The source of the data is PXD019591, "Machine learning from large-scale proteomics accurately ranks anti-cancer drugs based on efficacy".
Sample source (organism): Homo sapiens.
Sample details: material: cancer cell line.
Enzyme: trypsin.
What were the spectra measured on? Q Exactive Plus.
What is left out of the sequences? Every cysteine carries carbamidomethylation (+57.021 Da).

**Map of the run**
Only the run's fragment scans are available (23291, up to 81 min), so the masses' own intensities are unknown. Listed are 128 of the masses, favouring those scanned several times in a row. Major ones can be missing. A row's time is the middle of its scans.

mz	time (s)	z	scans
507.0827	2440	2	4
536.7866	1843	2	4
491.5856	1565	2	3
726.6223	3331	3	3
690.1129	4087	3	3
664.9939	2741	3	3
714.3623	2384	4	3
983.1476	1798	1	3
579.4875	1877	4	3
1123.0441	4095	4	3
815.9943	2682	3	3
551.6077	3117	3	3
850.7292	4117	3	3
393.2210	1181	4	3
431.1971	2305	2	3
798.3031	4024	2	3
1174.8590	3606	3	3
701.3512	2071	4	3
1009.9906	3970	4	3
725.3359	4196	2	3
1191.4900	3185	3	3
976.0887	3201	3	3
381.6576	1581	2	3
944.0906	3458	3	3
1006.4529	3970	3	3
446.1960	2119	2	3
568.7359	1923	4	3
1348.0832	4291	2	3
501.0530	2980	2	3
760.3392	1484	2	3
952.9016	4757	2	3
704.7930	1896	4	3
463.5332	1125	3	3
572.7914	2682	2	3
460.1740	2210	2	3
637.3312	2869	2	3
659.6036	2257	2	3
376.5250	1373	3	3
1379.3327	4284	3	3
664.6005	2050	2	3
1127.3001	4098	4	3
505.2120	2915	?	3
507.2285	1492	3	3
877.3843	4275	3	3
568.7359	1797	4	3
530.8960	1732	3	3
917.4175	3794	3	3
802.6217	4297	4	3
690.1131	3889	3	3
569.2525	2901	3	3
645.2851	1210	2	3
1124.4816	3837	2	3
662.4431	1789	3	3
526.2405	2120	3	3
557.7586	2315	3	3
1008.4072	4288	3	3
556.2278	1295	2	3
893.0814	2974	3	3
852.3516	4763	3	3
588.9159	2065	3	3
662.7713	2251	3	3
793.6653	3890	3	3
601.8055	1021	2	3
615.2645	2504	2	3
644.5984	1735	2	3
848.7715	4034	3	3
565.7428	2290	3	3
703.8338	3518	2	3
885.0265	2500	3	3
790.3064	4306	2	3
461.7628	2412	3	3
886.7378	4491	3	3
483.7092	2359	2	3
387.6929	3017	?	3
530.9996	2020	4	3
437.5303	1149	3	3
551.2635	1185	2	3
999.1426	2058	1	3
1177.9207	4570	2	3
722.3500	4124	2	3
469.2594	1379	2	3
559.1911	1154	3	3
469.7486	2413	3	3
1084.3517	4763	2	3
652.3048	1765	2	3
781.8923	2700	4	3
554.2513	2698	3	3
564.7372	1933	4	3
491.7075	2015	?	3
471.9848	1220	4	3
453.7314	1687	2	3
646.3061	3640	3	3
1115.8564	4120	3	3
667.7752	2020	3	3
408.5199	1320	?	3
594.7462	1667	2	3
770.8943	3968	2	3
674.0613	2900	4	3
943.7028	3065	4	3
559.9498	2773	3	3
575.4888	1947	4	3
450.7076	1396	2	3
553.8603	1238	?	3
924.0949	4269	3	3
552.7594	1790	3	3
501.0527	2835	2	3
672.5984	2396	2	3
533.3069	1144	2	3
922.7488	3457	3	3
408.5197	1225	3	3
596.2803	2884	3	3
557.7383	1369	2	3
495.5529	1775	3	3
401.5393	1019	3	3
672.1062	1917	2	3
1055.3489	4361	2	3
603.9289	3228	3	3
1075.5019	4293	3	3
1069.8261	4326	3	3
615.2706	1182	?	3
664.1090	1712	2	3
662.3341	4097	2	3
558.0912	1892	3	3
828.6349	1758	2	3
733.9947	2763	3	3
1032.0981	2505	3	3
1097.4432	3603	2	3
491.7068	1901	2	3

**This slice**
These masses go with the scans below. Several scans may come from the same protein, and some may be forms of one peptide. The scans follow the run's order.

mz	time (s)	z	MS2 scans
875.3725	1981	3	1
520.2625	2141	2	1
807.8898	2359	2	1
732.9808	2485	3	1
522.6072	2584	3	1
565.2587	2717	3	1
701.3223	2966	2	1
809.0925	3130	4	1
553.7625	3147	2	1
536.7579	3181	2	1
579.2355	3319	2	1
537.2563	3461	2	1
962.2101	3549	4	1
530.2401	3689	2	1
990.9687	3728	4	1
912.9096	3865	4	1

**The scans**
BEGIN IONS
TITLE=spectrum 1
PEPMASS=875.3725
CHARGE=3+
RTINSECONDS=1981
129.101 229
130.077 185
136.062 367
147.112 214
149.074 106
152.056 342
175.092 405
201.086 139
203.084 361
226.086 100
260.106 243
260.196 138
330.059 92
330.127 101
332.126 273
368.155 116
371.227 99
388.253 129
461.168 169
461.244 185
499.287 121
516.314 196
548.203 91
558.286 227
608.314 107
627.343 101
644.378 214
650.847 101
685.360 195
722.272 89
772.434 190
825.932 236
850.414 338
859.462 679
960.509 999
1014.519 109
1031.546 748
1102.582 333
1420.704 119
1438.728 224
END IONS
Labelled peaks: 147.112 y1; 260.196 y2; 388.253 y3; 516.314 y4; 644.378 y5; 772.434 y6; 859.462 y7; 960.509 y8; 1031.546 y9; 1102.582 y10; 650.847 y12²⁺; 203.084 b2; 332.126 b3; 461.168 b4; 548.203 b5; 722.272 b7; 129.101 y1-H2O; 371.227 y3-NH3; 499.287 y4-NH3; 627.343 y5-NH3; 1014.519 y9-NH3; 685.360 y13-H3PO4²⁺; 175.092 a2; 201.086 int(AE); 330.127 int(AEE)
Putative peptide: MAEESSSSSSSSS(+79.97)PTAATSQQQQLK
Confidence in the match: likely
Competing matches: MAEESSSSSSSS(+79.97)SPTAATSQQQQLK, unlikely
Too few site-determining ions to place the modification firmly.

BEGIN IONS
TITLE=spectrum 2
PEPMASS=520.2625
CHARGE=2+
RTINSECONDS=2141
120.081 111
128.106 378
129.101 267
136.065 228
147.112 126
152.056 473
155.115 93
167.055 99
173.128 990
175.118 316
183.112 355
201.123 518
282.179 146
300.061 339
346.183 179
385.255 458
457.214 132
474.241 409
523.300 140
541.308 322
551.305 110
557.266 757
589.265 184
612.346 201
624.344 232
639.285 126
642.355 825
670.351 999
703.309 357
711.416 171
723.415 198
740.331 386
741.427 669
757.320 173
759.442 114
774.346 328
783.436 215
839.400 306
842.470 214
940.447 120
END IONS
Labelled peaks: 175.118 y1; 385.255 y3; 639.285 y5; 740.331 y6; 839.400 y7; 940.447 y8; 201.123 b2; 541.308 y5-H3PO4; 642.355 y6-H3PO4; 741.427 y7-H3PO4; 842.470 y8-H3PO4; 183.112 b2-H2O; 282.179 b3-H2O; 173.128 a2
Putative peptide: VTVTSS(+79.97)PIR
Confidence in the match: likely
Competing matches: VTVTS(+79.97)SPIR, unlikely
Too few site-determining ions to place the modification firmly.

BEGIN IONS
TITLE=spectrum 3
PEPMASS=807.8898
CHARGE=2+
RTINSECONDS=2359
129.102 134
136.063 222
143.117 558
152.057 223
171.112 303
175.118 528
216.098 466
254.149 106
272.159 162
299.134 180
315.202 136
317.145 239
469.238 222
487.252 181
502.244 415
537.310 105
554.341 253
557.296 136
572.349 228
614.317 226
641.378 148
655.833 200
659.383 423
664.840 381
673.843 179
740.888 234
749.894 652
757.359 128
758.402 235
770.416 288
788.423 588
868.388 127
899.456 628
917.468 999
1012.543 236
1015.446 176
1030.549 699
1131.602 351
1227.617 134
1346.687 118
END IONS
Labelled peaks: 175.118 y1; 757.359 y6; 1015.446 y8; 171.112 b2; 272.159 b3; 487.252 b5; 572.349 y5-H3PO4; 659.383 y6-H3PO4; 788.423 y7-H3PO4; 868.388 y7-H2O; 917.468 y8-H3PO4; 1030.549 y9-H3PO4; 1131.602 y10-H3PO4; 1346.687 y12-H3PO4; 673.843 y12-H3PO4²⁺; 254.149 b3-H2O; 469.238 b5-H2O; 143.117 a2; 216.098 int(TN); 299.134 int(TNT-H2O); 317.145 int(TNT)
Putative peptide: GITNTLEESSS(+79.97)LKR
Confidence in the match: likely
Competing matches: GITNTLEESS(+79.97)SLKR, unlikely
Too few site-determining ions to place the modification firmly.

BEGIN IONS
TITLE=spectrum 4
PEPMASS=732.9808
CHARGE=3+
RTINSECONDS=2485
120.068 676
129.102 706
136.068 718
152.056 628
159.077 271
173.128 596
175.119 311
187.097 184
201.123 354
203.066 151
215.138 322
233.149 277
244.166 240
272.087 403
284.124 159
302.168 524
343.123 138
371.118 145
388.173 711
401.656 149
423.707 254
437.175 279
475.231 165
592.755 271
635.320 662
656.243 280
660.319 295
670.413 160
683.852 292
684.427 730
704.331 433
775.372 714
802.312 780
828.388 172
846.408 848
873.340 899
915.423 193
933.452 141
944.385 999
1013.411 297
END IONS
Labelled peaks: 120.068 y1; 233.149 y2; 802.312 b7; 401.656 b7²⁺; 873.340 b8; 437.175 b8²⁺; 944.385 b9; 215.138 y2-H2O; 302.168 y3-H2O; 660.319 y7-H2O; 475.231 b5-H3PO4; 656.243 b6-H2O; 704.331 b7-H3PO4; 775.372 b8-H3PO4; 846.408 b9-H3PO4; 423.707 b9-H3PO4²⁺; 933.452 b10-H3PO4; 1013.411 b10-H2O; 159.077 int(AS); 173.128 int(SL-CO); 201.123 int(SL); 203.066 int(SD)
Putative peptide: KGGS(+79.97)YTQAASSDSAQGSDVSLT
Confidence in the match: probable
Competing matches: KGGSYT(+79.97)QAASSDSAQGSDVSLT, unlikely
Too few site-determining ions to place the modification firmly.

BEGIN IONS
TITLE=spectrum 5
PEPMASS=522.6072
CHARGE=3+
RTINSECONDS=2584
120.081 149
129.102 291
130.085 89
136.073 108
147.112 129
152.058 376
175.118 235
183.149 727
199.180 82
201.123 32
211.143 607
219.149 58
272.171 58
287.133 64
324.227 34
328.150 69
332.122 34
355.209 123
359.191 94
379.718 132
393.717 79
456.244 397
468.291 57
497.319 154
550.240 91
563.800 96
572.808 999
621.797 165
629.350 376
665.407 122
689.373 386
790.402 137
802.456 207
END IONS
Labelled peaks: 147.112 y1; 359.191 y3; 456.244 y4; 621.797 y11²⁺; 211.143 b2; 324.227 b3; 129.102 y1-H2O; 130.085 y1-NH3; 790.402 y8-H3PO4; 572.808 y11-H3PO4²⁺; 629.350 y12-H3PO4²⁺; 183.149 a2; 355.209 int(PTR); 468.291 int(LPTR)
Putative peptide: PLLPTRPPAS(+79.97)PPDK
Confidence in the match: likely
Competing matches: PLLPT(+79.97)RPPASPPDK, unlikely
Too few site-determining ions to place the modification firmly.

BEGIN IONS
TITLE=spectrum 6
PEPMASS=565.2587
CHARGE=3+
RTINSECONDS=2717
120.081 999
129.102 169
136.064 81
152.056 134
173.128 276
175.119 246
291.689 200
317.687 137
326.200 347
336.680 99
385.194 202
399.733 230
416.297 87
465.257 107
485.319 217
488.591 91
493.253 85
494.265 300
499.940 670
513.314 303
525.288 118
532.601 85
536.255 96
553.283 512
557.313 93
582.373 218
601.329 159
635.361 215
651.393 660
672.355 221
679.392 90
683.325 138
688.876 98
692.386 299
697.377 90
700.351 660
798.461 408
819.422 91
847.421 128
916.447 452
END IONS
Labelled peaks: 175.119 y1; 416.297 y3; 385.194 b3; 553.283 b5; 700.351 b6; 847.421 b7; 485.319 y4-H3PO4; 582.373 y5-H3PO4; 291.689 y5-H3PO4²⁺; 536.255 b5-NH3; 683.325 b6-NH3; 916.447 b8-H3PO4; 525.288 a5; 672.355 a6; 819.422 a7; 532.601 precursor-H3PO4³⁺; 120.081 imm(F)
Putative peptide: NNRPAFFS(+79.97)PS(+79.97)LKR
Confidence in the match: confident

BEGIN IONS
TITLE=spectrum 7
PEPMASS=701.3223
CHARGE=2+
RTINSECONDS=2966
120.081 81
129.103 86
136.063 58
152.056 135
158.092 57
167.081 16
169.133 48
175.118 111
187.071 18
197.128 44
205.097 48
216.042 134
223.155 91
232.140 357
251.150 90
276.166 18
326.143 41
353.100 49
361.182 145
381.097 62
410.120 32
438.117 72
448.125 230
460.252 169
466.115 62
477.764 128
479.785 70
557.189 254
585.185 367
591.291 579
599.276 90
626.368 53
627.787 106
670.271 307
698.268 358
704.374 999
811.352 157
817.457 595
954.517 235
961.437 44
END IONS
Labelled peaks: 175.118 y1; 232.140 y2; 361.182 y3; 460.252 y4; 591.291 y5; 704.374 y6; 817.457 y7; 954.517 y8; 477.764 y8²⁺; 599.276 y9²⁺; 627.787 y10²⁺; 205.097 b2; 448.125 b3; 585.185 b4; 698.268 b5; 811.352 b6; 158.092 y1-NH3; 557.189 a4; 670.271 a5; 187.071 int(EG); 223.155 int(HI-CO); 251.150 int(HI); 353.100 int(Y(+79.97)H-CO); 381.097 int(Y(+79.97)H); 438.117 int(GY(+79.97)H); 120.081 imm(F); 216.042 imm(Y(ph))
Putative peptide: FGY(+79.97)HIIMVEGR
Confidence in the match: confident

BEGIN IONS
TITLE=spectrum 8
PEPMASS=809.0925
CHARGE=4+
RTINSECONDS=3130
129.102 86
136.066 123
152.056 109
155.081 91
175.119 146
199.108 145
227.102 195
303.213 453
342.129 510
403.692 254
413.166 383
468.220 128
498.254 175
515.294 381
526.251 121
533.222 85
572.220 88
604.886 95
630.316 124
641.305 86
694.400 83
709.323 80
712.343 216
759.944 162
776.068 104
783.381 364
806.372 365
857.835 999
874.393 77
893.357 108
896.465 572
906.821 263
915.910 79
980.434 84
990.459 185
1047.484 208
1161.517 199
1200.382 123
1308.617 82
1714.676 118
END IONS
Labelled peaks: 175.119 y1; 303.213 y2; 515.294 y4; 630.316 y5; 874.393 y7; 906.821 y15²⁺; 604.886 y15³⁺; 712.343 b7; 783.381 b8; 896.465 b9; 1308.617 b13; 1714.676 y15-H3PO4; 857.835 y15-H3PO4²⁺; 155.081 int(PG); 199.108 int(PE-CO); 227.102 int(PE); 342.129 int(PED); 413.166 int(PEDA); 526.251 int(PEDAI); 641.305 int(PGVQMQ)
Putative peptide: APGVQMQAIPEDAIPEES(+79.97)GDEDEDDPDKR
Confidence in the match: probable

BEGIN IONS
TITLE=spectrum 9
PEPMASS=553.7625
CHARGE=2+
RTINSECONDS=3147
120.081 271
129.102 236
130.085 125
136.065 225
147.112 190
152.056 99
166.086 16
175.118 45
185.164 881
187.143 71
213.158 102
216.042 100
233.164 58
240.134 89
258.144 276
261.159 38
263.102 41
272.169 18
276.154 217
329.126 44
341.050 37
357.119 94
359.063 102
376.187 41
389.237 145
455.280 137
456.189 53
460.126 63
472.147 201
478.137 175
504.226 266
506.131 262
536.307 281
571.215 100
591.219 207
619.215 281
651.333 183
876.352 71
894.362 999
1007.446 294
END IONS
Labelled peaks: 147.112 y1; 276.154 y2; 389.237 y3; 536.307 y4; 651.333 y5; 894.362 y6; 1007.446 y7; 504.226 y7²⁺; 213.158 b2; 456.189 b3; 571.215 b4; 129.102 y1-H2O; 130.085 y1-NH3; 258.144 y2-H2O; 876.352 y6-H2O; 185.164 a2; 233.164 int(FI-CO); 261.159 int(FI); 263.102 int(DF); 329.126 int(IY(+79.97)-CO); 357.119 int(IY(+79.97)); 359.063 int(Y(+79.97)D); 376.187 int(DFI); 472.147 int(IY(+79.97)D); 506.131 int(Y(+79.97)DF); 619.215 int(IY(+79.97)DF); 120.081 imm(F); 216.042 imm(Y(ph))
Putative peptide: VIY(+79.97)DFIEK
Confidence in the match: confident

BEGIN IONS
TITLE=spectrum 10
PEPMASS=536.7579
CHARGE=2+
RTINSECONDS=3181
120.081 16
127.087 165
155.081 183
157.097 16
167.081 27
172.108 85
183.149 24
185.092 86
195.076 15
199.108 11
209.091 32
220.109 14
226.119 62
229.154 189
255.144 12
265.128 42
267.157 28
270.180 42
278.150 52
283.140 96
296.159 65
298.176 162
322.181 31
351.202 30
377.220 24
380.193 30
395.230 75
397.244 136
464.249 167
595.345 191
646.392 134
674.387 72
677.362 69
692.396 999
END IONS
Labelled peaks: 229.154 y2; 155.081 b2; 283.140 b3; 380.193 b4; 677.362 b7; 298.176 y3-H3PO4; 397.244 y4-H3PO4; 595.345 y6-H3PO4; 692.396 y7-H3PO4; 265.128 b3-H2O; 127.087 a2; 255.144 a3; 199.108 int(PT); 226.119 int(PQ); 278.150 int(PPT-H2O); 296.159 int(PPT); 395.230 int(PPTV)
Putative peptide: GPQPPTVS(+79.97)PI
Confidence in the match: confident

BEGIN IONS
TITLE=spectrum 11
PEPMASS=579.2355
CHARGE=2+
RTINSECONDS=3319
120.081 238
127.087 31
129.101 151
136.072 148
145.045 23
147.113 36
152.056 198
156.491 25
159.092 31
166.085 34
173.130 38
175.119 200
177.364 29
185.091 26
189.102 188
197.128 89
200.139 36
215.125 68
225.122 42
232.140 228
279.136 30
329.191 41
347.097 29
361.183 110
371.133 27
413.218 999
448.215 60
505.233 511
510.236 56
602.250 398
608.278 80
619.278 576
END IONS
Labelled peaks: 175.119 y1; 232.140 y2; 361.183 y3; 448.215 y4; 505.233 y5; 619.278 y6; 225.122 b2; 602.250 y6-NH3; 197.128 a2; 120.081 imm(F)
Putative peptide: (-17.03)-QIS(+79.97)FNGSEGR
Confidence in the match: confident

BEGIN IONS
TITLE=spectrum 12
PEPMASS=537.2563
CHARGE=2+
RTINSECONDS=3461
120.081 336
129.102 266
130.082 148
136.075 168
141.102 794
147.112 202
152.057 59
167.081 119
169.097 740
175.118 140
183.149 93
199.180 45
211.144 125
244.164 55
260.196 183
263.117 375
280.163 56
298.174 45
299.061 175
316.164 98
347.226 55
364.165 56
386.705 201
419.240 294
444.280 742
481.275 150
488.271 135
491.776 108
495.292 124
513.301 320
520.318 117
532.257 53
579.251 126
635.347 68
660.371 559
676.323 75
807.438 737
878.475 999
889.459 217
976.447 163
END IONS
Labelled peaks: 147.112 y1; 260.196 y2; 347.226 y3; 444.280 y4; 976.447 y8; 169.097 b2; 316.164 b3; 129.102 y1-H2O; 513.301 y5-H3PO4; 660.371 y6-H3PO4; 807.438 y7-H3PO4; 878.475 y8-H3PO4; 532.257 b5-H3PO4; 141.102 a2; 488.271 precursor-H3PO4²⁺; 280.163 int(PSL-H2O); 298.174 int(PSL); 120.081 imm(F)
Putative peptide: PAFFS(+79.97)PSLK
Confidence in the match: confident

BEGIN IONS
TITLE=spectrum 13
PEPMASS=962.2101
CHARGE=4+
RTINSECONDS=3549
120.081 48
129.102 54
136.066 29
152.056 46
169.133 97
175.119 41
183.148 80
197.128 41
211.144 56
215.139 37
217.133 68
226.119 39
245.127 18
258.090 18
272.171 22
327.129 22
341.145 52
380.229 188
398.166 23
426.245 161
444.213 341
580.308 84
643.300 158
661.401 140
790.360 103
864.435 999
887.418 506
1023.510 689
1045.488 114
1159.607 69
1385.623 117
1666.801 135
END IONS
Labelled peaks: 175.119 y1; 426.245 y4; 643.300 y6; 790.360 y7; 887.418 y8; 444.213 y8²⁺; 1045.488 y10; 1385.623 y14; 1666.801 y17; 1023.510 y21²⁺; 327.129 b4-H2O; 398.166 b5-H2O; 169.133 int(PV-CO); 183.148 int(PL-CO); 197.128 int(PV); 211.144 int(PL); 217.133 int(PF-CO); 226.119 int(PGA); 245.127 int(PF); 258.090 int(CP); 341.145 int(PGAD); 380.229 int(PPGK); 120.081 imm(F)
Putative peptide: EGGTASVATGPDS(+79.97)PSPVPLPPGKPALPGADGTPFGCPPGR
Confidence in the match: unlikely
Competing matches: EGGTASVATGPDSPS(+79.97)PVPLPPGKPALPGADGTPFGCPPGR, unlikely; EGGTAS(+79.97)VATGPDSPSPVPLPPGKPALPGADGTPFGCPPGR, unlikely
Too few site-determining ions to place the modification firmly.

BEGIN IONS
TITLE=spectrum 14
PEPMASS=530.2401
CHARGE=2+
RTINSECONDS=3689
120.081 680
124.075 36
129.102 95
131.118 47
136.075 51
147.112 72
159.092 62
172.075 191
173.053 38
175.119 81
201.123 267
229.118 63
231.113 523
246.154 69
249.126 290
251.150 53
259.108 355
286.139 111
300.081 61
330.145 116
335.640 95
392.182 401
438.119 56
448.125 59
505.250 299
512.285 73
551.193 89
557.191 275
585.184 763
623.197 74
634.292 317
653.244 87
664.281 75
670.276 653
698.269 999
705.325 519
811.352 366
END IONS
Against scan 7, this peptide measures about 342.16 Da lighter. Recurring here: scan 7's b3, b4, b5 and b6. Moved by the same mass: scan 7's y5 to 249.126 (y2 here).
Labelled peaks: 249.126 y2; 448.125 b3; 585.184 b4; 698.269 b5; 811.352 b6; 557.191 a4; 670.276 a5; 438.119 int(GY(+79.97)H); 120.081 imm(F); 136.075 imm(Y)
Putative peptide: FGY(+79.97)HIIMV
Confidence in the match: probable

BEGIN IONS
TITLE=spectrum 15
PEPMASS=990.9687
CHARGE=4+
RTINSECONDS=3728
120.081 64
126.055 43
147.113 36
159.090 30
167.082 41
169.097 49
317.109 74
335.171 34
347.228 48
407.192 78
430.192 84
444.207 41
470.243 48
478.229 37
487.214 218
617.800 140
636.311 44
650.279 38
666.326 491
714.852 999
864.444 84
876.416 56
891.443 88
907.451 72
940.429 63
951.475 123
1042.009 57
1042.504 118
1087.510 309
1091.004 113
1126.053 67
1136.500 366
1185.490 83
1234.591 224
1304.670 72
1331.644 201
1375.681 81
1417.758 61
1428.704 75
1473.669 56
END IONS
Labelled peaks: 147.113 y1; 347.228 y3; 864.444 y8; 951.475 y9; 1234.591 y12; 617.800 y12²⁺; 1331.644 y13; 666.326 y13²⁺; 1428.704 y14; 714.852 y14²⁺; 1473.669 b13; 940.429 b17²⁺; 1091.004 b20²⁺; 1375.681 b13-H3PO4; 891.443 b17-H3PO4²⁺; 1042.009 b20-H3PO4²⁺; 1126.053 b22-H3PO4²⁺; 169.097 int(PA); 407.192 int(PPPD); 478.229 int(PPPAD); 120.081 imm(F); 1042.504 b20-H3PO4²⁺ M+1
Putative peptide: SLS(+79.97)PILPGRHS(+79.97)PAPPPDPGFPAPSPPPADSPSEGFSLK
Confidence in the match: likely
Competing matches: S(+79.97)LSPILPGRHS(+79.97)PAPPPDPGFPAPSPPPADSPSEGFSLK, unlikely
Too few site-determining ions to place the modification firmly.

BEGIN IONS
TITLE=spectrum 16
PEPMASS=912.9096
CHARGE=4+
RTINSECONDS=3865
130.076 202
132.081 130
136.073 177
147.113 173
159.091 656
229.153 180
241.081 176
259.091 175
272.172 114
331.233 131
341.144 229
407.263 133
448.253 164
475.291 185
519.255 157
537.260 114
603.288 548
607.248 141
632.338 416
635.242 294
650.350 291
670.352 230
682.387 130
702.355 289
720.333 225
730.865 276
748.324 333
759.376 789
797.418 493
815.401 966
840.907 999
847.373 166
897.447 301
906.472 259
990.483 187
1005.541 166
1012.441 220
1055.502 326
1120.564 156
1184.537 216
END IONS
Labelled peaks: 147.113 y1; 331.233 y3; 670.352 y6; 906.472 y8; 1005.541 y9; 1120.564 y10; 702.355 y12²⁺; 730.865 y13²⁺; 759.376 y14²⁺; 840.907 y15²⁺; 897.447 y16²⁺; 990.483 y17²⁺; 748.324 b7-H2O; 1055.502 b12-H3PO4; 1184.537 b13-H3PO4; 241.081 int(EE-H2O); 259.091 int(EE); 136.073 imm(Y); 159.091 imm(W)
Putative peptide: LVS(+79.97)ELSGGTGGDEEEEWLYGGPWDVHVHSDLAK
Confidence in the match: possible
Competing matches: LVSELS(+79.97)GGTGGDEEEEWLYGGPWDVHVHSDLAK, unlikely; LVSELSGGT(+79.97)GGDEEEEWLYGGPWDVHVHSDLAK, unlikely
Too few site-determining ions to place the modification firmly.

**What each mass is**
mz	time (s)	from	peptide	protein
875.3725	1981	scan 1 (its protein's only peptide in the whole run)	MAEESSSSSSSSS(+79.97)PTAATSQQQQLK (uncertain)	CUL4B, if the peptide is right (rests on one peptide)
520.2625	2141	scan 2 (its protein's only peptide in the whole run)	VTVTSS(+79.97)PIR (site uncertain)	BLZF1 (rests on one peptide)
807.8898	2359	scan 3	GITNTLEESSS(+79.97)LKR (site uncertain)	ERCC5
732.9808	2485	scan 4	KGGS(+79.97)YTQAASSDSAQGSDVSLT (site uncertain)	HLA-A
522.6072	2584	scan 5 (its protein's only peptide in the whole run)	PLLPTRPPAS(+79.97)PPDK (site uncertain)	AHDC1 (rests on one peptide)
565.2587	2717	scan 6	NNRPAFFS(+79.97)PS(+79.97)LKR	KIAA0930
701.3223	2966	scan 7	FGY(+79.97)HIIMVEGR	PIN4
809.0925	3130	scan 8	APGVQMQAIPEDAIPEES(+79.97)GDEDEDDPDKR	HDAC1
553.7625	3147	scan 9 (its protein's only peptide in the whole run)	VIY(+79.97)DFIEK	WASL (rests on one peptide)
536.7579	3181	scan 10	GPQPPTVS(+79.97)PI	NOP2
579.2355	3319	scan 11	(-17.03)-QIS(+79.97)FNGSEGR	CHD1
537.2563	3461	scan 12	PAFFS(+79.97)PSLK	KIAA0930
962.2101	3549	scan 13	EGGTASVATGPDS(+79.97)PSPVPLPPGKPALPGADGTPFGCPPGR (only a guess)	SAMD1, if the peptide is right
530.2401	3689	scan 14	FGY(+79.97)HIIMV	PIN4
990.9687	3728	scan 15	SLS(+79.97)PILPGRHS(+79.97)PAPPPDPGFPAPSPPPADSPSEGFSLK (site uncertain)	ARHGEF18
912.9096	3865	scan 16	LVS(+79.97)ELSGGTGGDEEEEWLYGGPWDVHVHSDLAK (site uncertain)	FIP1L1

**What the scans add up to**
- Scans 6 and 12: 2 peptides of Uncharacterized protein KIAA0930 (KIAA0930, Q6ICG6). These scans cover residues 297-309 of its 404 residues.
- Scans 7 and 14: 2 peptides of Peptidyl-prolyl cis-trans isomerase NIMA-interacting 4 (PIN4, Q9Y237). These scans cover residues 120-130 of its 131 residues.